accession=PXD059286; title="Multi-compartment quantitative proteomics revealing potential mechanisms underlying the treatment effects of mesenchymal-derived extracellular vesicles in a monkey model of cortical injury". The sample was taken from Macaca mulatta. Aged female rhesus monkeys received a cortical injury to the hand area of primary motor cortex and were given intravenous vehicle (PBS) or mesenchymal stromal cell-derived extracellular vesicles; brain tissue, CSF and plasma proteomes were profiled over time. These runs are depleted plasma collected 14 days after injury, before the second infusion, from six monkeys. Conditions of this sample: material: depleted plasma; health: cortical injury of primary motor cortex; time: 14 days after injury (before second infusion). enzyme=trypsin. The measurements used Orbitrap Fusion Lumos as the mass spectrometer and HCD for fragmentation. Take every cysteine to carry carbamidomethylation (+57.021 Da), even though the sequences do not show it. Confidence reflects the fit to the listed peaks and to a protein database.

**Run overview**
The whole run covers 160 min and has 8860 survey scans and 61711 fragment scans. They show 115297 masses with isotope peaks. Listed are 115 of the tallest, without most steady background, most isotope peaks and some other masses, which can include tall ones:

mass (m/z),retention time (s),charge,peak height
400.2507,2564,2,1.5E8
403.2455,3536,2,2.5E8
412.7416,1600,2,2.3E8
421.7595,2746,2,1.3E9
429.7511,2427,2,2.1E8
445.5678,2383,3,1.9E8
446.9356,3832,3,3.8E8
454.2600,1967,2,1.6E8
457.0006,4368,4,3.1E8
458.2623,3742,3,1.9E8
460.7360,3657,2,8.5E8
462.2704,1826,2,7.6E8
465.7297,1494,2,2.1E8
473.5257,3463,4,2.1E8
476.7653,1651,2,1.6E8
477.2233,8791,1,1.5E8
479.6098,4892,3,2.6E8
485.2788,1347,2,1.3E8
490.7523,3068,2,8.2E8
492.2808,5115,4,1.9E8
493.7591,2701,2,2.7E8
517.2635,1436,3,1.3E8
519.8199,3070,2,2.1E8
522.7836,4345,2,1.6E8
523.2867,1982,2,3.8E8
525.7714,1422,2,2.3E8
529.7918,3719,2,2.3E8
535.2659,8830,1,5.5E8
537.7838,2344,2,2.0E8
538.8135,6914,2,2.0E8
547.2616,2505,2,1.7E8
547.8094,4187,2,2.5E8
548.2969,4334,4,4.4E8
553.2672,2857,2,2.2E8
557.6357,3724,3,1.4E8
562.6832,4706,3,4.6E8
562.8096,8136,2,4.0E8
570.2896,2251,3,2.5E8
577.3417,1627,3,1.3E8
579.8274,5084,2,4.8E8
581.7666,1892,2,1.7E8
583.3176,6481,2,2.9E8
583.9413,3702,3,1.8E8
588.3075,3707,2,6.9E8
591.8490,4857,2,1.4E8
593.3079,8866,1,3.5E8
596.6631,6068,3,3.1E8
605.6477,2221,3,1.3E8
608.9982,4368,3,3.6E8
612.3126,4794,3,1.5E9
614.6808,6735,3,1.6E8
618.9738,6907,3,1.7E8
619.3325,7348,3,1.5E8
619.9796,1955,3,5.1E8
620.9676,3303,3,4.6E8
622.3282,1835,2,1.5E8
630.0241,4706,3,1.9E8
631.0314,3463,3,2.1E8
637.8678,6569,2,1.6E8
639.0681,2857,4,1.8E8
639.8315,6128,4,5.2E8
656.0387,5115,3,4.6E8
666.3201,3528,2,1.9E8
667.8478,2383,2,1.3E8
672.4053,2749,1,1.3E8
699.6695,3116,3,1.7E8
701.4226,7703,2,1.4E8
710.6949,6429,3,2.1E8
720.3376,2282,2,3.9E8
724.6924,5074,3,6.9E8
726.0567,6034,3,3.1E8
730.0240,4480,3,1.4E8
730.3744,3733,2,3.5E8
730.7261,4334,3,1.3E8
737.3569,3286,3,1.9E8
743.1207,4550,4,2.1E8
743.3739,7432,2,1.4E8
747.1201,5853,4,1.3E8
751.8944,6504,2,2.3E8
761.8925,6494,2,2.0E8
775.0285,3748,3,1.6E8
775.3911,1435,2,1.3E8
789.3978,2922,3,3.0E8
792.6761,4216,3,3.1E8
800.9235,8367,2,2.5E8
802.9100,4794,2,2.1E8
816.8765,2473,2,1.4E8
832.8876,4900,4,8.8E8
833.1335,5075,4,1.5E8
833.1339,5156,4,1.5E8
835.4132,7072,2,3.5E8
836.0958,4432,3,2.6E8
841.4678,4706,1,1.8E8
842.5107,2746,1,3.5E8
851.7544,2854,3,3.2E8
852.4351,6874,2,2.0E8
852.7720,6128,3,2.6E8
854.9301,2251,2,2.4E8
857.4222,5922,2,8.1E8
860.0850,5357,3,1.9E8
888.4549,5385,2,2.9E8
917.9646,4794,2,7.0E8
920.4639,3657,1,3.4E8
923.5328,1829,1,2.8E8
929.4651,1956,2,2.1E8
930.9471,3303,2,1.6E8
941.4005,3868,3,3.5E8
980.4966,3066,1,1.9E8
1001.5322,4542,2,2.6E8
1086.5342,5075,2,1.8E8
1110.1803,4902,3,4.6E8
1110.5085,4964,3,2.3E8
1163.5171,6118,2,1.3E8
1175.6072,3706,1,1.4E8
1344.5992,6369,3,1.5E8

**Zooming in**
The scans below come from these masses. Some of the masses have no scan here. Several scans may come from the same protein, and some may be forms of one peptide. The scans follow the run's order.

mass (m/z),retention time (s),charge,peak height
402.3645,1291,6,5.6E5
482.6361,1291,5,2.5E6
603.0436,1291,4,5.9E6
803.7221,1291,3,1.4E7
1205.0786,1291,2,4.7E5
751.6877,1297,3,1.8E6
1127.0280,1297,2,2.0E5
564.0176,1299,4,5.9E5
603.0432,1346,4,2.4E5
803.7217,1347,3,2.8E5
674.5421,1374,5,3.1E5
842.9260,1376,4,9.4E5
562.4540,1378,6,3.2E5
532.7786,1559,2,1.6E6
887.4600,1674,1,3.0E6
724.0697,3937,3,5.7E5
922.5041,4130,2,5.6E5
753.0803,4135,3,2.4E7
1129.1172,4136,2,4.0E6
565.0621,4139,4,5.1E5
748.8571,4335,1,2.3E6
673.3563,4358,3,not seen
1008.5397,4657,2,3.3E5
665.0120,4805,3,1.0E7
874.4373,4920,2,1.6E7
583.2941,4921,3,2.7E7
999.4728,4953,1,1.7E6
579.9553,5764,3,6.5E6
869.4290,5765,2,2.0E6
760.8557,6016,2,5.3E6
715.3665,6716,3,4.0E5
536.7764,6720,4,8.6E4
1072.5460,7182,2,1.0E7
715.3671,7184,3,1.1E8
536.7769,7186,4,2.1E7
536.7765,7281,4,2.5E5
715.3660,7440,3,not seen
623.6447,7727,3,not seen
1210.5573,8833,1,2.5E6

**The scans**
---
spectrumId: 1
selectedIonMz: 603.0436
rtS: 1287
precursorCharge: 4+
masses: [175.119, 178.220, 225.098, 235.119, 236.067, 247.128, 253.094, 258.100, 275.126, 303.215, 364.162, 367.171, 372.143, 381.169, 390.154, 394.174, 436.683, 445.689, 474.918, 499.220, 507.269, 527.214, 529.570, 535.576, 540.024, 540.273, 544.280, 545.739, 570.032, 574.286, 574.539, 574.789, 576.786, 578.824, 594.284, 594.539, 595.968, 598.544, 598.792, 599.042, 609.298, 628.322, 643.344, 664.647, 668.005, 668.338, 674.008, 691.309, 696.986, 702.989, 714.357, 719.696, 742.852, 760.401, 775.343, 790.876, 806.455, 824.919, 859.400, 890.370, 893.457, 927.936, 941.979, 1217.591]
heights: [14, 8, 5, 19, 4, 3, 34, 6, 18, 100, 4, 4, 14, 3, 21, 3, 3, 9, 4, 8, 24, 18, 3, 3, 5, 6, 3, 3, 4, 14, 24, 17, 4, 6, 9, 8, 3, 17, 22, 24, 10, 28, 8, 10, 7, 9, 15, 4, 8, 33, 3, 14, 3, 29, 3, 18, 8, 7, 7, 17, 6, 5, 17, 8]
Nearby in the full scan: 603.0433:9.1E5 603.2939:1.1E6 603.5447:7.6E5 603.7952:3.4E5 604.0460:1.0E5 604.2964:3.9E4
Matches:
  DHHHPHEPHEHGRPPPPDKR, very high, 99%
Protein: a variant or close relative of Histidine-rich glycoprotein (EGK_11809, G7MJ28)
What each peak is: 303.215 is y2, 253.094 is b2, 702.989 is b18+++, 760.401 is y13++, 628.322 is y16+++, 574.539 is y19++++ isotope, 599.042 is precursor-NH3++++ isotope, 507.269 is y13+++, 598.792 is precursor-NH3++++, 390.154 is b3, 235.119 is internal HP, 275.126 is internal HH, 527.214 is b4, 598.544 is precursor-H2O++++, 574.789 is y19++++ 2nd isotope, 890.370 is b7, 941.979 is y16++, 674.008 is y17+++, 175.119 is y1, 719.696 is y18+++, 574.286 is y19++++, 372.143 is b3-H2O, 664.647 is b17+++, 445.689 is b7++, 643.344 is y11++, 806.455 is y7, 499.220 is a4, 824.919 is y14++, 893.457 is y15++, 540.273 is y18++++ isotope, 578.824 is y10++, 540.024 is y18++++, 225.098 is a2, 474.918 is y12+++, 364.162 is internal PHE, 436.683 is b7-H2O++, 595.968 is y15+++, 381.169 is b6++

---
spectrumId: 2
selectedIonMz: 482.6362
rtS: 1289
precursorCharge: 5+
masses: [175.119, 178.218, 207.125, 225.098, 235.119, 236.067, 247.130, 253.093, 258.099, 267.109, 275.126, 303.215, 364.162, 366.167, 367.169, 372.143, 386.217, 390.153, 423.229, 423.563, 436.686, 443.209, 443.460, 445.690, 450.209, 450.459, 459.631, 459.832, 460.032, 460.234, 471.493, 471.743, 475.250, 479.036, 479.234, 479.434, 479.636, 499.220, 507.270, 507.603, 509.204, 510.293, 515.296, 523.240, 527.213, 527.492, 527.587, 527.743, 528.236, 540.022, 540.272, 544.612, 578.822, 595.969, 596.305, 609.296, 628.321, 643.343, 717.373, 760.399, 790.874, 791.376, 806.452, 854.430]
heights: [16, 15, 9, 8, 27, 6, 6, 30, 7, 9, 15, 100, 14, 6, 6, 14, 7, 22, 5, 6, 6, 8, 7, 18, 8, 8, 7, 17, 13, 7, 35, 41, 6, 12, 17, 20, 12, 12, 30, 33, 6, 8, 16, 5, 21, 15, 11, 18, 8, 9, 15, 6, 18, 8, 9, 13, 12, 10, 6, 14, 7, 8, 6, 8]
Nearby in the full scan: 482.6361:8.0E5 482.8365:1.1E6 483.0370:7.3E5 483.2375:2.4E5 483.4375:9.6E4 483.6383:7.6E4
Same neutral mass as scan 1, at another charge and at about the same time. Recurring here: scan 1's y2, y7, y10++, y11++, y13++, y13+++, y15+++ and y16+++.
Matches:
  DHHHPHEPHEHGRPPPPDKR, very high, 99%
Protein: a variant or close relative of Histidine-rich glycoprotein (EGK_11809, G7MJ28)
What each peak is: 303.215 is y2, 507.603 is y13+++ isotope, 507.270 is y13+++, 253.093 is b2, 235.119 is internal HP, 390.153 is b3, 527.213 is b4, 479.434 is precursor-NH3^5 isotope, 445.690 is b7++, 578.822 is y10++, 479.234 is precursor-NH3^5, 459.832 is y19^5 isotope, 175.119 is y1, 515.296 is y4, 275.126 is internal HH, 372.143 is b3-H2O, 760.399 is y13++, 364.162 is internal PHE, 460.032 is y19^5 2nd isotope, 479.636 is precursor-NH3^5 2nd isotope, 479.036 is precursor-H2O^5, 499.220 is a4, 628.321 is y16+++, 643.343 is y11++, 596.305 is y15+++ isotope, 207.125 is internal HP-CO, 267.109 is internal HE, 510.293 is y9++, 225.098 is a2, 595.969 is y15+++, 386.217 is y10+++, 460.234 is y19^5 3rd isotope, 459.631 is y19^5, 247.130 is internal HH-CO, 436.686 is b7-H2O++, 806.452 is y7, 509.204 is b4-H2O

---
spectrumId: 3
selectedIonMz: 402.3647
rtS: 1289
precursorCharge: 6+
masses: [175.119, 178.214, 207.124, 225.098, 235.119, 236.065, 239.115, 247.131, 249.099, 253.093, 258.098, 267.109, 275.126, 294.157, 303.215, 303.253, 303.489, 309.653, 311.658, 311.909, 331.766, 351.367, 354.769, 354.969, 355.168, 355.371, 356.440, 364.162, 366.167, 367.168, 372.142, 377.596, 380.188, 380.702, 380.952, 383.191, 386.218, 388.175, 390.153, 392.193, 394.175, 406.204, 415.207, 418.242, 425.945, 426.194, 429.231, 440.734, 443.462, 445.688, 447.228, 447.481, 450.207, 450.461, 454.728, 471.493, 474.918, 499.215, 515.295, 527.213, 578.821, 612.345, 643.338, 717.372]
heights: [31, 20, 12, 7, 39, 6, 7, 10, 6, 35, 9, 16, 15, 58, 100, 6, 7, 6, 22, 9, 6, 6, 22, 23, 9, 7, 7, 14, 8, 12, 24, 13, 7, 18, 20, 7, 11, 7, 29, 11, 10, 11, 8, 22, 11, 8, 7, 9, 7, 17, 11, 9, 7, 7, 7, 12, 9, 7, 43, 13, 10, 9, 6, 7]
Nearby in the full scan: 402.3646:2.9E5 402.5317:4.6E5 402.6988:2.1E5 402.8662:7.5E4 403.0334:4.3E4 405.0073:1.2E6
Same neutral mass as scan 2, in a different charge state and at about the same time. Recurring here: scan 2's b4, b7++, y1, y2, y4, y10++, y10+++ and y11++.
Matches:
  DHHHPHEPHEHGRPPPPDKR, very high, 99%
Protein: a variant or close relative of Histidine-rich glycoprotein (EGK_11809, G7MJ28)
What each peak is: 303.215 is y2, 515.295 is y4, 253.093 is b2, 175.119 is y1, 390.153 is b3, 372.142 is b3-H2O, 418.242 is y3, 445.688 is b7++, 364.162 is internal PHE, 527.213 is b4, 386.218 is y10+++, 578.821 is y10++, 474.918 is y12+++, 612.345 is y5, 499.215 is a4, 225.098 is a2, 383.191 is y19^6, 429.231 is y11+++, 643.338 is y11++

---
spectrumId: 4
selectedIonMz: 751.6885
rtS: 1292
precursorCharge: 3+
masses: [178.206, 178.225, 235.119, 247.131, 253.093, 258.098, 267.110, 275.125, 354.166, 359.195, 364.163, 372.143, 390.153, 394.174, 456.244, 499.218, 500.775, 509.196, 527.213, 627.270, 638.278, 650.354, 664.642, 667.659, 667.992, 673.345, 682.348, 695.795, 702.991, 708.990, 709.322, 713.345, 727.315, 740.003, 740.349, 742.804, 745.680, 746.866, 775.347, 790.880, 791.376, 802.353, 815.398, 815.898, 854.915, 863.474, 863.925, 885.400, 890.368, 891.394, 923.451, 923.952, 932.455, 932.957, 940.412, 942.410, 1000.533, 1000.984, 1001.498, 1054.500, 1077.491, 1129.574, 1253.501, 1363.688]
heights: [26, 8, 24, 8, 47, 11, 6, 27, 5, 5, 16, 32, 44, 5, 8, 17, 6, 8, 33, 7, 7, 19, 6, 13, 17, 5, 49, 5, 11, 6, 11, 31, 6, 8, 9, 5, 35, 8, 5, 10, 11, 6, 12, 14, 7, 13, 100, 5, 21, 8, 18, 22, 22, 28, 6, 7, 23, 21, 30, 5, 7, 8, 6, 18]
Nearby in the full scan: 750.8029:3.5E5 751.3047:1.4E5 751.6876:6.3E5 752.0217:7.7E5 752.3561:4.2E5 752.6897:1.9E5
Compared with scan 3, this peptide measures about 156.10 Da lighter. Recurring here: that scan's b2, b3 and b4. Shifted by that mass, divided by the ion's charge: that scan's y4 to 359.195 (y3 here), y5 to 456.244 (y4 here), y10++ to 500.775 (y9++ here).
Matches:
  DHHHPHEPHEHGRPPPPDK, very high, 99%
Protein: a variant or close relative of Histidine-rich glycoprotein (EGK_11809, G7MJ28)
What each peak is: 863.925 is y15++, 682.348 is y12++, 253.093 is b2, 390.153 is b3, 745.680 is precursor-H2O+++, 527.213 is b4, 372.143 is b3-H2O, 713.345 is y18+++, 932.957 is y16++ isotope, 275.125 is internal HH, 235.119 is internal HP, 1000.533 is y9, 923.952 is y16-H2O++ isotope, 932.455 is y16++, 1000.984 is y17++, 890.368 is b7, 650.354 is y6, 1363.688 is y12, 923.451 is y16-H2O++, 499.218 is a4, 667.992 is y17+++ isotope, 364.163 is internal PHE, 815.898 is y14++ isotope, 863.474 is y8, 667.659 is y17+++, 815.398 is y14++, 247.131 is internal HH-CO, 456.244 is y4, 746.866 is y13++, 1129.574 is y10, 509.196 is b4-H2O, 854.915 is y15-H2O++, 627.270 is b10++, 267.110 is internal HE, 727.315 is internal PHEPHE, 500.775 is y9++, 802.353 is b13++, 673.345 is y12-H2O++, 695.795 is b11++, 359.195 is y3

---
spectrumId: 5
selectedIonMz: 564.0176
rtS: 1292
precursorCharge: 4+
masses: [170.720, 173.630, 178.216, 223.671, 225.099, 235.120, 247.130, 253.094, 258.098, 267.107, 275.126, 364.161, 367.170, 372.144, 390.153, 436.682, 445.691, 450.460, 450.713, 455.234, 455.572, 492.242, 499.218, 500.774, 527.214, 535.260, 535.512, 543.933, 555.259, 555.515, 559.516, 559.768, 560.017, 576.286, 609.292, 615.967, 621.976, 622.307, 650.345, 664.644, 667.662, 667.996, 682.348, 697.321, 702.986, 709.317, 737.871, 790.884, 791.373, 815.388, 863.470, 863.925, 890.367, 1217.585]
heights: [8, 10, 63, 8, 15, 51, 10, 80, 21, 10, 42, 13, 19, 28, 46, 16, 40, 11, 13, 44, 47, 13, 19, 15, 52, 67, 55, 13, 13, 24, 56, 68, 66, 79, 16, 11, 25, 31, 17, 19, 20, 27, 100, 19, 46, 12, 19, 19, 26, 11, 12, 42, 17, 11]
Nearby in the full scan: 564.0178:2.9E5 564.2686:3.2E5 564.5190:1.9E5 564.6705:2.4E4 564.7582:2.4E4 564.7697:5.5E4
Same neutral mass as scan 4, in a different charge state and at about the same time. The peaks in common include that scan's b7, y6, y8, y9++, y12++, y14++, y15++ and y17+++.
Matches:
  DHHHPHEPHEHGRPPPPDK, very high, 99%
Protein: a variant or close relative of Histidine-rich glycoprotein (EGK_11809, G7MJ28)
What each peak is: 682.348 is y12++, 253.094 is b2, 576.286 is y15+++, 559.768 is precursor-NH3++++, 535.260 is y18++++, 560.017 is precursor-NH3++++ isotope, 559.516 is precursor-H2O++++, 535.512 is y18++++ isotope, 527.214 is b4, 235.120 is internal HP, 455.572 is y12+++ isotope, 390.153 is b3, 702.986 is b18+++, 455.234 is y12+++, 863.925 is y15++, 275.126 is internal HH, 445.691 is b7++, 622.307 is y16+++ isotope, 372.144 is b3-H2O, 667.996 is y17+++ isotope, 621.976 is y16+++, 667.662 is y17+++, 737.871 is y13-H2O++, 499.218 is a4, 664.644 is b17+++, 650.345 is y6, 890.367 is b7, 436.682 is b7-H2O++, 500.774 is y9++, 225.099 is a2, 364.161 is internal PHE, 543.933 is y14+++, 863.470 is y8, 815.388 is y14++, 267.107 is internal HE, 247.130 is internal HH-CO

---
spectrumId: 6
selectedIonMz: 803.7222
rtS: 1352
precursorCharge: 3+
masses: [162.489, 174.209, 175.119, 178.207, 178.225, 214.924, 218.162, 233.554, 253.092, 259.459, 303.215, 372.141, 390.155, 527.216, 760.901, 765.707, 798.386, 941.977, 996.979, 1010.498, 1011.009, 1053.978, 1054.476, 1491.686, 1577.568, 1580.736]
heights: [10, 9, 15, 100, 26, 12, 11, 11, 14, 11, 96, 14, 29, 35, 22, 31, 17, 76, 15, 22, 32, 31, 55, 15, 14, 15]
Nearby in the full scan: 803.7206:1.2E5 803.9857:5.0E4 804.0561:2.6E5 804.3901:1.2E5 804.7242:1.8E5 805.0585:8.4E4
The same neutral mass as scan 2, at another charge. The peaks in common include scan 2's b2, b3, b4, y1 and y2.
Matches:
  DHHHPHEPHEHGRPPPPDKR, high, 90%
Protein: a variant or close relative of Histidine-rich glycoprotein (EGK_11809, G7MJ28)
What each peak is: 303.215 is y2, 941.977 is y16++, 1054.476 is b18++ isotope, 527.216 is b4, 1053.978 is b18++, 390.155 is b3, 1010.498 is y17++, 175.119 is y1, 372.141 is b3-H2O, 253.092 is b2

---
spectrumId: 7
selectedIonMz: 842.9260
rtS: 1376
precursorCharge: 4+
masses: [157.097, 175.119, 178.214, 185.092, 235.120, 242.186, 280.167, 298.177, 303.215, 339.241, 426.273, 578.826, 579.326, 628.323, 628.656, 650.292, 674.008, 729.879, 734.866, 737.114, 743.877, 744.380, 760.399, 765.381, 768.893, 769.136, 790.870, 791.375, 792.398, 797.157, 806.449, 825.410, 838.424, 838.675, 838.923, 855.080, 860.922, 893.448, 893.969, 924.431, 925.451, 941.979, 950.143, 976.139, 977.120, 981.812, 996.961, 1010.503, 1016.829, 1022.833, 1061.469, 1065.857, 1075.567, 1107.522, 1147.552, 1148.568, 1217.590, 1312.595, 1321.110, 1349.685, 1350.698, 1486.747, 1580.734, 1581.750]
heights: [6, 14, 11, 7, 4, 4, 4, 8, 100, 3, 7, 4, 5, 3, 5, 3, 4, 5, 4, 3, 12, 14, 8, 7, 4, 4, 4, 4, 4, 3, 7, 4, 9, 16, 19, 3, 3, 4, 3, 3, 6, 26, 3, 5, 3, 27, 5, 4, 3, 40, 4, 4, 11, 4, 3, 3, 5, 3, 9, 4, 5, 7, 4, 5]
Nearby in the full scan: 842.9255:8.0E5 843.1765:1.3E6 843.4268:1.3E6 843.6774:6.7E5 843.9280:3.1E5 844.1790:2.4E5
Compared with scan 1, the neutral mass is about 959.53 Da heavier. Shared peaks include scan 1's y2, y7, y10++, y13++, y15++, y16++, y16+++ and y17+++. Moved by the same mass, divided by the ion's charge: scan 1's b3 to 1349.685 (b12 here), b4 to 1486.747 (b13 here), b6++ to 860.922 (b15++ here), b7++ to 925.451 (b16++ here), b18+++ to 1022.833 (b27+++ here).
Matches:
  SPLKPHGSRDHHHPHEPHEHGRPPPPDKR, high, 90%
Protein: a variant or close relative of Histidine-rich glycoprotein (EGK_11809, G7MJ28)
What each peak is: 303.215 is y2, 1022.833 is b27+++, 981.812 is y25+++, 941.979 is y16++, 838.923 is precursor-NH3++++ isotope, 838.675 is precursor-NH3++++, 175.119 is y1, 744.380 is b13++ isotope, 743.877 is b13++, 1075.567 is b10, 838.424 is precursor-H2O++++, 298.177 is b3, 760.399 is y13++, 806.449 is y7, 1486.747 is b13, 765.381 is y19+++, 426.273 is b4, 185.092 is b2, 157.097 is a2, 925.451 is b16++, 628.656 is y16+++ isotope, 579.326 is y10++ isotope, 1350.698 is b12 isotope, 235.120 is internal PH, 242.186 is internal LK, 893.448 is y15++, 674.008 is y17+++, 1010.503 is y17++, 1349.685 is b12, 792.398 is b14++, 280.167 is b3-H2O, 578.826 is y10++, 734.866 is b13-H2O++, 339.241 is internal PLK, 855.080 is b22+++, 628.323 is y16+++, 860.922 is b15++, 1147.552 is y19++

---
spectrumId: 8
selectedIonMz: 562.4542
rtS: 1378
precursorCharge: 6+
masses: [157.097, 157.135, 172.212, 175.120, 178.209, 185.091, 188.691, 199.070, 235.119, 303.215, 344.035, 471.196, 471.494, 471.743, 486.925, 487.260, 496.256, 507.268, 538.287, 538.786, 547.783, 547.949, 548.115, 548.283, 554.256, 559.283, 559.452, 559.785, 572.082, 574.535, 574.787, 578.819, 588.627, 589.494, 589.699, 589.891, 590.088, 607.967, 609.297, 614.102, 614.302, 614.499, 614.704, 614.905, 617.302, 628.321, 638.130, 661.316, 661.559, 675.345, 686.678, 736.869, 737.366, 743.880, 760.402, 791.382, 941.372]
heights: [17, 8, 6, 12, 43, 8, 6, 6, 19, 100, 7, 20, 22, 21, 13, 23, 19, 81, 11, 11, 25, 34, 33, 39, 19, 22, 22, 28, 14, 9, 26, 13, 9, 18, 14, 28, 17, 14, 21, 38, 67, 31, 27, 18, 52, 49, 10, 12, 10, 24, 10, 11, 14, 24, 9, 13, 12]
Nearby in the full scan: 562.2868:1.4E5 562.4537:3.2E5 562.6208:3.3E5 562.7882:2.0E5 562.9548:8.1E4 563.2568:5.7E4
Matches:
  SPLKPHGSRDHHHPHEPHEHGRPPPPDKR at M+1, high, 85%
Protein: a variant or close relative of Histidine-rich glycoprotein (EGK_11809, G7MJ28)
What each peak is: 303.215 is y2, 507.268 is y13+++, 617.302 is b16+++, 628.321 is y16+++, 548.283 is y28^6 3rd isotope, 547.949 is y28^6 isotope, 548.115 is y28^6 2nd isotope, 547.783 is y28^6, 743.880 is b13++, 675.345 is b12++, 559.283 is precursor-H2O^6, 559.452 is precursor-NH3^6, 496.256 is b13+++, 157.097 is a2, 578.819 is y10++, 175.120 is y1, 538.786 is b10++ isotope, 538.287 is b10++, 760.402 is y13++, 185.091 is b2

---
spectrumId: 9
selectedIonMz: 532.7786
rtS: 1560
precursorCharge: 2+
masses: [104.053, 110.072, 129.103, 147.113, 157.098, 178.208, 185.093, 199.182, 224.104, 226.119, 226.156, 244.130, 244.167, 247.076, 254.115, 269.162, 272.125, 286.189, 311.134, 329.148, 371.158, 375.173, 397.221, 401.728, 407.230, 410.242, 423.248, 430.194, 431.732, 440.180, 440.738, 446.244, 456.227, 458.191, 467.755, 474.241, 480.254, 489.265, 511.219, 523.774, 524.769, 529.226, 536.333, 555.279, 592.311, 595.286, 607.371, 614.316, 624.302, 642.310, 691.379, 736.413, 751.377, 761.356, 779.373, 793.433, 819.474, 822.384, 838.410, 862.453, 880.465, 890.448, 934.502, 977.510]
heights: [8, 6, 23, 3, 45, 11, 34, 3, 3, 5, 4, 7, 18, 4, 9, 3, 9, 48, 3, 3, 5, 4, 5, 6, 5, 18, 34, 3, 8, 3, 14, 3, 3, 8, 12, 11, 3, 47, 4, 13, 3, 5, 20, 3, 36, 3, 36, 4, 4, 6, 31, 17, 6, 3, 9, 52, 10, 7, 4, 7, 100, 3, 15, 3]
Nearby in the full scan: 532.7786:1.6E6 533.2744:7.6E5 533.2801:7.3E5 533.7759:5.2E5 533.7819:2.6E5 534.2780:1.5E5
Matches:
  SPSGEALHPR[Methyl], high, 85%
Protein: Alpha-2-HS-glycoprotein (AHSG, F6WRS6)
What each peak is: 880.465 is y8, 793.433 is y7, 286.189 is y2, 489.265 is y9++, 157.098 is a2, 607.371 is y5, 423.248 is y3, 185.093 is b2, 536.333 is y4, 736.413 is y6, 440.738 is y8++, 523.774 is precursor-H2O++, 254.115 is b3-H2O, 272.125 is b3, 779.373 is b8, 431.732 is y8-H2O++, 458.191 is b5, 862.453 is y8-H2O, 244.130 is a3, 751.377 is a8, 642.310 is b7, 110.072 is immonium H, 397.221 is y7++, 529.226 is b6, 371.158 is internal PSGE, 624.302 is b7-H2O, 511.219 is b6-H2O, 614.316 is a7, 761.356 is b8-H2O, 329.148 is b4, 430.194 is a5, 311.134 is b4-H2O, 440.180 is b5-H2O, 555.279 is internal PSGEAL, 269.162 is y2-NH3, 480.254 is y9-H2O++

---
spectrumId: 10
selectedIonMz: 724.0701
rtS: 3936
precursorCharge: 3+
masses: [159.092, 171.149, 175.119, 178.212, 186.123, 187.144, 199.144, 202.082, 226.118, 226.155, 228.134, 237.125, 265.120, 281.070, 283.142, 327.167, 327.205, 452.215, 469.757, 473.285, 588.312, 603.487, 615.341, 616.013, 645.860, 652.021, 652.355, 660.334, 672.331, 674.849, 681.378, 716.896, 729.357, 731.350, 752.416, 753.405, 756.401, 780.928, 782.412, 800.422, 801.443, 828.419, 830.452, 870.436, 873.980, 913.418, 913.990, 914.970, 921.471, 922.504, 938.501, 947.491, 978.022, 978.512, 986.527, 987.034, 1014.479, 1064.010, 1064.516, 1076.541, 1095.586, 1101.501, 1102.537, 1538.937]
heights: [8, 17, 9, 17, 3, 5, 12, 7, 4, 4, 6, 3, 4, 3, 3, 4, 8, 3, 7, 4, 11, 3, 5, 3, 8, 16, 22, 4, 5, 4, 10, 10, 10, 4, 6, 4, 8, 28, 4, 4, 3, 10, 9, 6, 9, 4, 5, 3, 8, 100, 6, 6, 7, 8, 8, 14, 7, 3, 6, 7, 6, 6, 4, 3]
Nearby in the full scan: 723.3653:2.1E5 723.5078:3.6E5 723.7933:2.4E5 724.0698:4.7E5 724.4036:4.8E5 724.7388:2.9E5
Matches:
  VVQPSVGAAAGPVVPPCPGRVR, very high, 99%
Protein: Alpha-2-HS-glycoprotein (AHSG, F6WRS6)
What each peak is: 922.504 is y19++, 780.928 is y16++, 171.149 is a2, 987.034 is y20++ isotope, 199.144 is b2, 681.378 is y13++, 716.896 is y14++, 873.980 is y18++, 175.119 is y1, 830.452 is y17++, 645.860 is y12++, 921.471 is y8-NH3, 986.527 is y20++, 327.205 is b3, 978.022 is y20-NH3++, 469.757 is y8++, 228.134 is internal VQ, 752.416 is y15++, 938.501 is y8, 615.341 is y19+++, 913.990 is y19-NH3++, 226.118 is internal QP

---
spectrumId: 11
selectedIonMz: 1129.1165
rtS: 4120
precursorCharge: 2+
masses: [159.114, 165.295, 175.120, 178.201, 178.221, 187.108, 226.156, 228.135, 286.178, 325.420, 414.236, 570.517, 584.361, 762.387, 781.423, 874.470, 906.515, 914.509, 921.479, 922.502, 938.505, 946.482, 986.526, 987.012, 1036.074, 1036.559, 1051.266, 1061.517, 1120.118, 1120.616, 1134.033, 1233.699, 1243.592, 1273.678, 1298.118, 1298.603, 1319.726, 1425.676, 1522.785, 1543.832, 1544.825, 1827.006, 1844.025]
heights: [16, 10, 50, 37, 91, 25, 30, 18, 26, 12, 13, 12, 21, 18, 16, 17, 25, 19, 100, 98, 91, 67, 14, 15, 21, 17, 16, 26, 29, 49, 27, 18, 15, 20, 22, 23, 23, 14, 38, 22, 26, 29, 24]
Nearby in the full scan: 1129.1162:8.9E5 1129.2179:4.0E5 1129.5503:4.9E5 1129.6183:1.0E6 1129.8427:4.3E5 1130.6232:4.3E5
Against scan 10, the neutral mass is about 87.03 Da heavier. Recurring here: scan 10's y1, y8, y19++ and y20++. Shifted by that mass: that scan's b2 to 286.178 (b3 here), b3 to 414.236 (b4 here).
Matches:
  SVVQPSVGAAAGPVVPPCPGRVR, high, 90%
Protein: Alpha-2-HS-glycoprotein (AHSG, F6WRS6)
What each peak is: 921.479 is y8-NH3, 922.502 is y19++, 938.505 is y8, 175.120 is y1, 1120.616 is precursor-NH3++, 1827.006 is y19-NH3, 1120.118 is precursor-H2O++, 286.178 is b3, 1544.825 is y16-NH3 isotope, 187.108 is b2, 1844.025 is y19, 1319.726 is b15, 1543.832 is y16-NH3, 584.361 is y5, 1036.074 is y21++, 1273.678 is y12-NH3, 228.135 is internal VQ, 1233.699 is y11, 159.114 is a2, 986.526 is y20++, 414.236 is b4

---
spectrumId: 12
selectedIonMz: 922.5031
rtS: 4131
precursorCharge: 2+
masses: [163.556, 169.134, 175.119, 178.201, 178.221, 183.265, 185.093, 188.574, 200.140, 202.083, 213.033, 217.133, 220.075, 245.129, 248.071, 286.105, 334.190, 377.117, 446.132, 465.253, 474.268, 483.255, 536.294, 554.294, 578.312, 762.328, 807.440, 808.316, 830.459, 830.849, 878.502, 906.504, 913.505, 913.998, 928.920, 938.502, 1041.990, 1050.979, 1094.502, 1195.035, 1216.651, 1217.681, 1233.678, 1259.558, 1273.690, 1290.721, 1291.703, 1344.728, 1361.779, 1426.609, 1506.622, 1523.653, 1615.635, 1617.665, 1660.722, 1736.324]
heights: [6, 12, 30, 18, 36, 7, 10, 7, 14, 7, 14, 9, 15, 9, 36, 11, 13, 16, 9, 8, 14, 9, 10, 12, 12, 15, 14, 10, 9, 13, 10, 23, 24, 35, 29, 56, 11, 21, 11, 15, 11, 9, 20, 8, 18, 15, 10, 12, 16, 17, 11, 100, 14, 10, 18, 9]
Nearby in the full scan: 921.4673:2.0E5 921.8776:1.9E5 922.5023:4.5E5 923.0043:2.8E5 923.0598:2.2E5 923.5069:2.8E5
Against scan 10, the neutral mass is about 326.20 Da lighter. Recurring here: that scan's y1, y8 and y17++.
Matches:
  PSVGAAAGPVVPPCPGRVR, high, 90%
Protein: Alpha-2-HS-glycoprotein (AHSG, F6WRS6)
What each peak is: 938.502 is y8, 913.998 is precursor-NH3++, 175.119 is y1, 913.505 is precursor-H2O++, 906.504 is b11, 1233.678 is y11, 1273.690 is y12-NH3, 1290.721 is y12, 807.440 is b10, 554.294 is b7, 1344.728 is y13-NH3, 1216.651 is y11-NH3, 185.093 is b2, 483.255 is b6, 830.459 is y17++, 465.253 is b6-H2O

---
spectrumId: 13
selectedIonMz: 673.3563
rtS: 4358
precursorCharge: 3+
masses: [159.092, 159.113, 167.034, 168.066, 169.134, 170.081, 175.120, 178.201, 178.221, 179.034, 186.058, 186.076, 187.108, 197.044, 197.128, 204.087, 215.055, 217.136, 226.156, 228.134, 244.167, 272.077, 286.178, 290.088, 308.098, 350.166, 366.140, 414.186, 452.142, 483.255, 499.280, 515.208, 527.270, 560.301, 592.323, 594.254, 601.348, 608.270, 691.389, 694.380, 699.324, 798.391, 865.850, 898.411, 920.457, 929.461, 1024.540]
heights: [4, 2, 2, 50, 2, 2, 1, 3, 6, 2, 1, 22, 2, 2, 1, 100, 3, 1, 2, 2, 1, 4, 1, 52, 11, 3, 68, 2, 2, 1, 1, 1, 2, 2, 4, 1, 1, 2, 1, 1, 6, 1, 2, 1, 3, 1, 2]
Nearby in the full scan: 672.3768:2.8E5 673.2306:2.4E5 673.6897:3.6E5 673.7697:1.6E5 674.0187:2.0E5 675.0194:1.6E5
Matches:
  SVVQPSVGAAAGPVVPPCP[Oxidation]GR, very low, 35%
Protein: Alpha-2-HS-glycoprotein (AHSG, F6WRS6), if the peptide is right
What each peak is: 699.324 is y6, 350.166 is y6++, 1024.540 is b12, 187.108 is b2, 159.113 is a2, 798.391 is y7, 286.178 is b3, 175.120 is y1

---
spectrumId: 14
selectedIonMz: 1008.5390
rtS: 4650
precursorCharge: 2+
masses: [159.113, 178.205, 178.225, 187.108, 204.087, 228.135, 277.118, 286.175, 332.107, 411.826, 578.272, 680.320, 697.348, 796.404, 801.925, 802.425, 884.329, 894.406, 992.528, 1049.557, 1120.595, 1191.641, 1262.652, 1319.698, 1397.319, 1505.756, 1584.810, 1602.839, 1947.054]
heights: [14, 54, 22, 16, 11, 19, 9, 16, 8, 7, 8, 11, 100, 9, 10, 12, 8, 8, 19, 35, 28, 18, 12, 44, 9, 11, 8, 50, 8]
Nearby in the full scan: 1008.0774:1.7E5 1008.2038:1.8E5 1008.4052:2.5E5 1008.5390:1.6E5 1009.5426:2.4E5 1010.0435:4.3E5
Compared with scan 11, the neutral mass is about 241.15 Da lighter. The peaks in common include scan 11's b2 and b3. Moved by the same mass, divided by the ion's charge: that scan's y8 to 697.348 (y6 here), y11 to 992.528 (y9 here), y19 to 1602.839 (y17 here), y19++ to 801.925 (y17++ here).
Matches:
  SVVQPSVGAAAGPVVPPCPGR[Methyl], high, 85%
Protein: Alpha-2-HS-glycoprotein (AHSG, F6WRS6)
What each peak is: 697.348 is y6, 1602.839 is y17, 1319.698 is y14, 1049.557 is y10, 1120.595 is y11, 228.135 is internal VQ, 992.528 is y9, 1191.641 is y12, 187.108 is b2, 286.175 is b3, 159.113 is a2, 802.425 is y17++ isotope, 1262.652 is y13, 680.320 is y6-NH3, 801.925 is y17++, 796.404 is y7, 1584.810 is y17-H2O

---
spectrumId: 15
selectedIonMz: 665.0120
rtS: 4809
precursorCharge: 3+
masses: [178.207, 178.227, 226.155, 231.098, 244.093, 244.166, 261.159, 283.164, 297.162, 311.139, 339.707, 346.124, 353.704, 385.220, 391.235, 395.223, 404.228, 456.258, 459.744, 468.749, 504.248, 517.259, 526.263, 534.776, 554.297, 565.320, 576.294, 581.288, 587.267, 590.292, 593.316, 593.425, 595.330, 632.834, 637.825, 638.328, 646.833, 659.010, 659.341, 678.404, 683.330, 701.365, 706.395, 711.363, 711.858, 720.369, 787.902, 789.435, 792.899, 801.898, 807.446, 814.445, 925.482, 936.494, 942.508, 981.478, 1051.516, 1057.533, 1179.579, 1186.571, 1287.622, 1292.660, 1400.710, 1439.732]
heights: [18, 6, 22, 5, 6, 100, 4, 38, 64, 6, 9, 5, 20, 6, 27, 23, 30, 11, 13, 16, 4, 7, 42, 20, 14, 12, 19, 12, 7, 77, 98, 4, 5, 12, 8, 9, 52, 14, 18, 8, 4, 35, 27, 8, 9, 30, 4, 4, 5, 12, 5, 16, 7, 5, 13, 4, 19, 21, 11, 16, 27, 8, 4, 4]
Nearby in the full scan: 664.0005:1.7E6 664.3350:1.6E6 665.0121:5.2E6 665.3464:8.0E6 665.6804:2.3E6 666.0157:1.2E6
Matches:
  VREAHLTEDQIFYFPK, very high, 99%
Protein: Complement component C8 gamma chain (C8G, F7GRA6)
What each peak is: 244.166 is y2, 593.316 is b5, 590.292 is b10++, 297.162 is b5++, 646.833 is b11++, 526.263 is b9++, 701.365 is y5, 720.369 is b12++, 404.228 is b7++, 391.235 is y3, 706.395 is b6, 1287.622 is y10, 395.223 is b7-H2O++, 226.155 is y2-H2O, 1057.533 is y8, 353.704 is b6++, 1051.516 is b9, 576.294 is b5-NH3, 659.341 is precursor-NH3+++, 1186.571 is y9, 814.445 is y6, 468.749 is b8++, 554.297 is y4, 659.010 is precursor-H2O+++, 942.508 is y7, 459.744 is b8-H2O++, 581.288 is b10-H2O++, 801.898 is b13++, 565.320 is a5, 1179.579 is b10, 456.258 is b4, 711.858 is b12-NH3++, 638.328 is b11-NH3++, 1292.660 is b11, 637.825 is b11-H2O++, 711.363 is b12-H2O++, 678.404 is a6, 517.259 is b9-H2O++, 925.482 is y7-NH3, 244.093 is internal DQ, 311.139 is internal FY, 385.220 is b3, 936.494 is b8, 346.124 is internal TED, 792.899 is b13-H2O++, 807.446 is b7, 231.098 is internal TE, 1439.732 is b12, 1400.710 is y11, 504.248 is internal DQIF, 789.435 is b7-H2O, 261.159 is internal IF

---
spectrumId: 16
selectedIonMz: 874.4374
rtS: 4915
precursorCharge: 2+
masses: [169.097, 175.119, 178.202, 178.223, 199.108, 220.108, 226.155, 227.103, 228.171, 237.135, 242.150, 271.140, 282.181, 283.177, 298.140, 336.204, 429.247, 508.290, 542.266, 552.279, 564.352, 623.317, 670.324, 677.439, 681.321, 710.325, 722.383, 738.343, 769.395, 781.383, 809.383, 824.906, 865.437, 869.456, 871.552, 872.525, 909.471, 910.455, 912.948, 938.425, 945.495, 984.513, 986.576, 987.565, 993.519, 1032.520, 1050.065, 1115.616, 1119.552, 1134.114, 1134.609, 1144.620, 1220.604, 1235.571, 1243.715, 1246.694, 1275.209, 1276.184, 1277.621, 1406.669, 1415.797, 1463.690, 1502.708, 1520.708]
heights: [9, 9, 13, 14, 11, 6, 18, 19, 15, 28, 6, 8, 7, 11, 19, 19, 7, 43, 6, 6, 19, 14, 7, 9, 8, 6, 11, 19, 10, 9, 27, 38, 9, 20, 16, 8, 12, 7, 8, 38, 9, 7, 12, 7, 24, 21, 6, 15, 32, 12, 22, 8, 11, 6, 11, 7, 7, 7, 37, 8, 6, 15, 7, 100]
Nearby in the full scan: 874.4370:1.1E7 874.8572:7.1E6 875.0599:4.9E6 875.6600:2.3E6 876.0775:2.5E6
Matches:
  VKGGEGTSYFVDFSVR, very high, 99%
Protein: a variant or close relative of Histidine-rich glycoprotein (EGK_11809, G7MJ28)
What each peak is: 1520.708 is y14, 508.290 is y4, 824.906 is y15++, 1277.621 is y11, 1119.552 is y9, 1032.520 is y8, 869.456 is y7, 228.171 is b2, 1463.690 is y13, 623.317 is y5, 722.383 is y6, 1220.604 is y10, 865.437 is precursor-H2O++, 175.119 is y1, 1406.669 is y12, 1502.708 is y14-H2O

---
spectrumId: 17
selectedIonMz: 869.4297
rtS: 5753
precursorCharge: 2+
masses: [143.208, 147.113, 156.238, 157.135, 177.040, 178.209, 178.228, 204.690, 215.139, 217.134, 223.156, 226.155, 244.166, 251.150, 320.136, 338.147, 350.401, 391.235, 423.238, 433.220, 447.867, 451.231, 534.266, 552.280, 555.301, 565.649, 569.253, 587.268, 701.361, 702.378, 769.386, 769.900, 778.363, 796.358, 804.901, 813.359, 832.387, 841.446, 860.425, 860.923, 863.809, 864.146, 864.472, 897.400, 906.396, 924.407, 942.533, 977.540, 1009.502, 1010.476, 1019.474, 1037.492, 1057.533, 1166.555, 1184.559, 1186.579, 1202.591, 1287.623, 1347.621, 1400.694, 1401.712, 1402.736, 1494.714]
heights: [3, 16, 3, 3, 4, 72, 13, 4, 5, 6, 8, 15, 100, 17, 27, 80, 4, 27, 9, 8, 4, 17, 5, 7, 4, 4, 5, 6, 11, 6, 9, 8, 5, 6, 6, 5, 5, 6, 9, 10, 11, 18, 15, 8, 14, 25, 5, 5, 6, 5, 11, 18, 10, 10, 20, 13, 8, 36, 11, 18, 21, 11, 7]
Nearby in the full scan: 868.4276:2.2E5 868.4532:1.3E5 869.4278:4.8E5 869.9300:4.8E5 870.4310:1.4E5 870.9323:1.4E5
Against scan 15, this peptide measures about 255.17 Da lighter. Shared peaks include that scan's y2, y3, y5, y8, y9, y10 and y11. Shifted by that mass: that scan's b5 to 338.147 (b3 here), b6 to 451.231 (b4 here), b7 to 552.280 (b5 here), b10 to 924.407 (b8 here), b11 to 1037.492 (b9 here).
Matches:
  EAHLTEDQIFYFPK, very high, 99%
Protein: Complement component C8 gamma chain (C8G, F7GRA6)
What each peak is: 244.166 is y2, 338.147 is b3, 1287.623 is y10, 391.235 is y3, 320.136 is b3-H2O, 924.407 is b8, 1184.559 is b10, 1400.694 is y11, 1037.492 is b9, 251.150 is internal HL, 451.231 is b4, 147.113 is y1, 226.155 is y2-H2O, 906.396 is b8-H2O, 1186.579 is y9, 1347.621 is b11, 1019.474 is b9-H2O, 701.361 is y5, 1166.555 is b10-H2O, 860.923 is precursor-NH3++, 1057.533 is y8, 423.238 is a4, 860.425 is precursor-H2O++, 769.386 is y12++, 223.156 is internal HL-CO, 433.220 is b4-H2O, 552.280 is b5, 804.901 is y13++, 1009.502 is a9, 534.266 is b5-H2O, 215.139 is internal LT

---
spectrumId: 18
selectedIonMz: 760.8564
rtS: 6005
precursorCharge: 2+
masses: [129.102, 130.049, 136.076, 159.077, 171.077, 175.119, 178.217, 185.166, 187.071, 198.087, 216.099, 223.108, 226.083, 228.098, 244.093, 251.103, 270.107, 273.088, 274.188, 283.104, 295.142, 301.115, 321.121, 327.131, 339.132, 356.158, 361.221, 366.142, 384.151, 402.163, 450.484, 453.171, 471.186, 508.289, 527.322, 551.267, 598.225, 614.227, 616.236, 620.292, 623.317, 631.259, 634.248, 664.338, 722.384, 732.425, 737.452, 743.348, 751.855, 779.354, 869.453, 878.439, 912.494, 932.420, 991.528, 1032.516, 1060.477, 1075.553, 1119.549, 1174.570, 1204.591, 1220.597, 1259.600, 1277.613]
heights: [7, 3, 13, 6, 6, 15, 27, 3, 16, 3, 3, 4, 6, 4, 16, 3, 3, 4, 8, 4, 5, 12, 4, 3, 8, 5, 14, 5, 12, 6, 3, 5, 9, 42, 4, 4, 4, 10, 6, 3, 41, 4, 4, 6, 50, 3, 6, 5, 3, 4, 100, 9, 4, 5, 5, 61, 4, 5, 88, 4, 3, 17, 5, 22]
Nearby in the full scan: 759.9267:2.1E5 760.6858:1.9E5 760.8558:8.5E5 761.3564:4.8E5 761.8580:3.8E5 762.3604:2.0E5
Against scan 16, this peptide measures about 227.16 Da lighter. The peaks in common include scan 16's y4, y5, y6, y7, y8, y9, y10 and y11.
Matches:
  GGEGTSYFVDFSVR, very high, 99%
Protein: a variant or close relative of Histidine-rich glycoprotein (EGK_11809, G7MJ28)
What each peak is: 869.453 is y7, 1119.549 is y9, 1032.516 is y8, 722.384 is y6, 508.289 is y4, 623.317 is y5, 1277.613 is y11, 1220.597 is y10, 244.093 is b3, 187.071 is internal GE, 175.119 is y1, 361.221 is y3, 136.076 is immonium Y, 301.115 is b4, 384.151 is b5-H2O, 471.186 is b6-H2O, 274.188 is y2, 159.077 is internal GT, 226.083 is b3-H2O, 402.163 is b5, 1259.600 is y11-H2O, 551.267 is y9-H2O++, 283.104 is b4-H2O, 223.108 is internal SY-CO, 634.248 is b7-H2O, 251.103 is internal SY, 751.855 is precursor-H2O++, 216.099 is a3

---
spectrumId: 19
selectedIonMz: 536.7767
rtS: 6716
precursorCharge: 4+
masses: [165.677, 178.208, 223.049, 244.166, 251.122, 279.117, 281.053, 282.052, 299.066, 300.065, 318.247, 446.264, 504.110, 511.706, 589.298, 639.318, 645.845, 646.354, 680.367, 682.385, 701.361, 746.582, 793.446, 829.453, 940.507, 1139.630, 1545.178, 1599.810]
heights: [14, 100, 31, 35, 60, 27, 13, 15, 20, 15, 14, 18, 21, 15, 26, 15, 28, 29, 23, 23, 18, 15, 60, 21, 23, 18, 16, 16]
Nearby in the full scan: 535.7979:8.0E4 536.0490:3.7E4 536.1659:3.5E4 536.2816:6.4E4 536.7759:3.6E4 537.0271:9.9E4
Matches:
  FKSEFSQLSNFFTHSLPK, high, 90%
Protein: a variant or close relative of Histidine-rich glycoprotein (EGK_11809, G7MJ28)
What each peak is: 244.166 is y2, 645.845 is y11++, 589.298 is y10++, 682.385 is y6, 829.453 is y7, 701.361 is y12-NH3++, 639.318 is b5

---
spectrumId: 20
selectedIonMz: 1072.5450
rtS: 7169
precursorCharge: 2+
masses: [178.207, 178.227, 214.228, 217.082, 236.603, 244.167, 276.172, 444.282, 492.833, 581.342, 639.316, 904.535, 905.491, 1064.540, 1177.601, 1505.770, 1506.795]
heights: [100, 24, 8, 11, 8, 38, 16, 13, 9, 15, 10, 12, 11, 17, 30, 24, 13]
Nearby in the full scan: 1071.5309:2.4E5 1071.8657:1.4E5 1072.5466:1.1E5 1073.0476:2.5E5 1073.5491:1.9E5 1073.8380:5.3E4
Matches:
  FKSEFSQLSNFFTHSLPK, high, 90%
Protein: a variant or close relative of Histidine-rich glycoprotein (EGK_11809, G7MJ28)
What each peak is: 244.167 is y2, 1177.601 is y10, 1505.770 is y13, 276.172 is b2, 581.342 is y5, 444.282 is y4, 217.082 is internal SE, 639.316 is b5

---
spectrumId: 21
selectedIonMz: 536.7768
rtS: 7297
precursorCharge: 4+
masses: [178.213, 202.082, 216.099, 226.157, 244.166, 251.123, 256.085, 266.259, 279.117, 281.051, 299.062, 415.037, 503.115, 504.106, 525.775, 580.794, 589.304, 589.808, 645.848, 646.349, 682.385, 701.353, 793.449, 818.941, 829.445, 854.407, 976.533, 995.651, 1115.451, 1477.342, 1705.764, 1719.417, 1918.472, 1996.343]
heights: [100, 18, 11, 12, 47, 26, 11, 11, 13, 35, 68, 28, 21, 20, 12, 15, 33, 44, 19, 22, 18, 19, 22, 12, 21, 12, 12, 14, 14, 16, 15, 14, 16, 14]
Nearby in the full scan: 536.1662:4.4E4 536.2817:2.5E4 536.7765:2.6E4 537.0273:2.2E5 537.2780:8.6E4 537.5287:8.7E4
Same precursor as scan 19, but 10 min later. The peaks in common include that scan's y2, y6, y10++ and y11++.
Matches:
  FKSEFSQLSNFFTHSLPK, high, 90%
Protein: a variant or close relative of Histidine-rich glycoprotein (EGK_11809, G7MJ28)
What each peak is: 244.166 is y2, 589.808 is y10++ isotope, 589.304 is y10++, 646.349 is y11++ isotope, 645.848 is y11++, 682.385 is y6, 580.794 is y10-NH3++, 854.407 is b7, 976.533 is y8, 226.157 is y2-H2O

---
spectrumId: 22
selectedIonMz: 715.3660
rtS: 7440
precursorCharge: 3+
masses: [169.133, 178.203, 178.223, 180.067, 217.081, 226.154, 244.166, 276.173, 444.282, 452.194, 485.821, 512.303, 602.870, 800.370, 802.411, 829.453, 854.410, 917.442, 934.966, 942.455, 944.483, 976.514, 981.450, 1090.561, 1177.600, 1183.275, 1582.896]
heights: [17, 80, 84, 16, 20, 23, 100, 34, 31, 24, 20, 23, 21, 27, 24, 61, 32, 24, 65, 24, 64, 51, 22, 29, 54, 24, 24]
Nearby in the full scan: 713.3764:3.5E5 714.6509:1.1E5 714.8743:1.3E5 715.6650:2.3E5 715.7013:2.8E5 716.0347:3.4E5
Same neutral mass as scan 20, at another charge, but 5 min later. Recurring here: that scan's b2, y2, y4 and y10.
Matches:
  FKSEFSQLSNFFTHSLPK, high, 90%
Protein: a variant or close relative of Histidine-rich glycoprotein (EGK_11809, G7MJ28)
What each peak is: 244.166 is y2, 934.966 is y16++, 829.453 is y7, 1177.600 is y10, 976.514 is y8, 276.173 is b2, 854.410 is b7, 444.282 is y4, 1090.561 is y9, 942.455 is b16-NH3++, 226.154 is y2-H2O, 217.081 is internal SE

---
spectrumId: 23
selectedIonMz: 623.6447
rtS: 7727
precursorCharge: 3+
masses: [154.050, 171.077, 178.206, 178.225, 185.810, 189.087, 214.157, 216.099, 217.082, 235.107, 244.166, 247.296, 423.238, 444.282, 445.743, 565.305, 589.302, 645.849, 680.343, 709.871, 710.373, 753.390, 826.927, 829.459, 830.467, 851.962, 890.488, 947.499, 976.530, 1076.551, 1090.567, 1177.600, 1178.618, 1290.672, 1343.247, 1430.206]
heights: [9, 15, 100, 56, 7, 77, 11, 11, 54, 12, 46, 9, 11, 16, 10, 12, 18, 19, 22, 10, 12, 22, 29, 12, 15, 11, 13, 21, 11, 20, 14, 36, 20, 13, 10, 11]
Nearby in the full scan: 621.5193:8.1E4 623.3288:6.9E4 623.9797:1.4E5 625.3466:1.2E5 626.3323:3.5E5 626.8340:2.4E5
Relative to scan 20, this peptide measures about 275.16 Da lighter. The peaks in common include scan 20's y2, y4 and y10.
Matches:
  SEFSQLSNFFTHSLPK, very high, 99%
Protein: a variant or close relative of Histidine-rich glycoprotein (EGK_11809, G7MJ28)
What each peak is: 189.087 is a2, 217.082 is b2, 244.166 is y2, 1177.600 is y10, 826.927 is y14++, 753.390 is y13++, 645.849 is y11++, 589.302 is y10++, 444.282 is y4, 1090.567 is y9, 1290.672 is y11, 829.459 is y7, 235.107 is internal FS, 710.373 is y12++ isotope, 976.530 is y8, 216.099 is internal SQ, 709.871 is y12++

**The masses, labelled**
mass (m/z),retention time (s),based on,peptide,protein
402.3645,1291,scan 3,DHHHPHEPHEHGRPPPPDKR,a variant or close relative of Histidine-rich glycoprotein (G7MJ28)
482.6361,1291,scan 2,DHHHPHEPHEHGRPPPPDKR,a variant or close relative of Histidine-rich glycoprotein (G7MJ28)
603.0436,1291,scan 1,DHHHPHEPHEHGRPPPPDKR,a variant or close relative of Histidine-rich glycoprotein (G7MJ28)
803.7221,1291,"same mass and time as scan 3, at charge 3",DHHHPHEPHEHGRPPPPDKR,a variant or close relative of Histidine-rich glycoprotein (G7MJ28)
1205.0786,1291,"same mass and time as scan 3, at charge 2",DHHHPHEPHEHGRPPPPDKR,a variant or close relative of Histidine-rich glycoprotein (G7MJ28)
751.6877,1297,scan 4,DHHHPHEPHEHGRPPPPDK,a variant or close relative of Histidine-rich glycoprotein (G7MJ28)
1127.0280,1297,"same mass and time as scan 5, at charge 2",DHHHPHEPHEHGRPPPPDK,a variant or close relative of Histidine-rich glycoprotein (G7MJ28)
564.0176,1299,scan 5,DHHHPHEPHEHGRPPPPDK,a variant or close relative of Histidine-rich glycoprotein (G7MJ28)
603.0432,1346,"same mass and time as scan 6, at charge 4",DHHHPHEPHEHGRPPPPDKR,a variant or close relative of Histidine-rich glycoprotein (G7MJ28)
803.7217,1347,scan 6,DHHHPHEPHEHGRPPPPDKR,a variant or close relative of Histidine-rich glycoprotein (G7MJ28)
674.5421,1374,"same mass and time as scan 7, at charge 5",SPLKPHGSRDHHHPHEPHEHGRPPPPDKR,a variant or close relative of Histidine-rich glycoprotein (G7MJ28)
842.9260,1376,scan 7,SPLKPHGSRDHHHPHEPHEHGRPPPPDKR,a variant or close relative of Histidine-rich glycoprotein (G7MJ28)
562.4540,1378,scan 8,SPLKPHGSRDHHHPHEPHEHGRPPPPDKR at M+1,a variant or close relative of Histidine-rich glycoprotein (G7MJ28)
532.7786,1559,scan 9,SPSGEALHPR[Methyl],AHSG
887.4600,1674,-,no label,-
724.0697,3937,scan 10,VVQPSVGAAAGPVVPPCPGRVR,AHSG
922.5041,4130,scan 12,PSVGAAAGPVVPPCPGRVR,AHSG
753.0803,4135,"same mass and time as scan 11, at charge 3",SVVQPSVGAAAGPVVPPCPGRVR,AHSG
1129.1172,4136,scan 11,SVVQPSVGAAAGPVVPPCPGRVR,AHSG
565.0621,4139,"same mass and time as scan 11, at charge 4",SVVQPSVGAAAGPVVPPCPGRVR,AHSG
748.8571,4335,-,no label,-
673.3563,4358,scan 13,SVVQPSVGAAAGPVVPPCP[Oxidation]GR (only a guess),"AHSG, if the peptide is right"
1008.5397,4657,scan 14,SVVQPSVGAAAGPVVPPCPGR[Methyl],AHSG
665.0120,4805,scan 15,VREAHLTEDQIFYFPK,C8G
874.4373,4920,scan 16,VKGGEGTSYFVDFSVR,a variant or close relative of Histidine-rich glycoprotein (G7MJ28)
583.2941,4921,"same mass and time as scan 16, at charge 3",VKGGEGTSYFVDFSVR,a variant or close relative of Histidine-rich glycoprotein (G7MJ28)
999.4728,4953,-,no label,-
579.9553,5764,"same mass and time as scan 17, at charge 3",EAHLTEDQIFYFPK,C8G
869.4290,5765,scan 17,EAHLTEDQIFYFPK,C8G
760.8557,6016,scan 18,GGEGTSYFVDFSVR,a variant or close relative of Histidine-rich glycoprotein (G7MJ28)
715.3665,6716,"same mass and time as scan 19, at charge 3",FKSEFSQLSNFFTHSLPK,a variant or close relative of Histidine-rich glycoprotein (G7MJ28)
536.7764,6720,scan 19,FKSEFSQLSNFFTHSLPK,a variant or close relative of Histidine-rich glycoprotein (G7MJ28)
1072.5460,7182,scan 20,FKSEFSQLSNFFTHSLPK,a variant or close relative of Histidine-rich glycoprotein (G7MJ28)
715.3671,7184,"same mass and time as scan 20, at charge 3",FKSEFSQLSNFFTHSLPK,a variant or close relative of Histidine-rich glycoprotein (G7MJ28)
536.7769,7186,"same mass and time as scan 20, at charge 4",FKSEFSQLSNFFTHSLPK,a variant or close relative of Histidine-rich glycoprotein (G7MJ28)
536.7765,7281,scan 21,FKSEFSQLSNFFTHSLPK,a variant or close relative of Histidine-rich glycoprotein (G7MJ28)
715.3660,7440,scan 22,FKSEFSQLSNFFTHSLPK,a variant or close relative of Histidine-rich glycoprotein (G7MJ28)
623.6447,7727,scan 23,SEFSQLSNFFTHSLPK,a variant or close relative of Histidine-rich glycoprotein (G7MJ28)
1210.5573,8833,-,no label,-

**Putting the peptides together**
- Scans 1, 2, 3, 4, 5, 6, 7, 8, 16, 18, 19, 20, 21, 22 and 23: 7 peptides of Histidine-rich glycoprotein (EGK_11809, G7MJ28) or of its close relatives.
- Scans 9, 10, 11, 12 and 14: 5 peptides of Alpha-2-HS-glycoprotein (AHSG, F6WRS6). These scans cover residues 317-326 and 330-352 of its 356 residues. Scan 13 may belong here too.
- Scans 15 and 17: 2 peptides of Complement component C8 gamma chain (C8G, F7GRA6). These scans cover residues 169-184 of its 202 residues.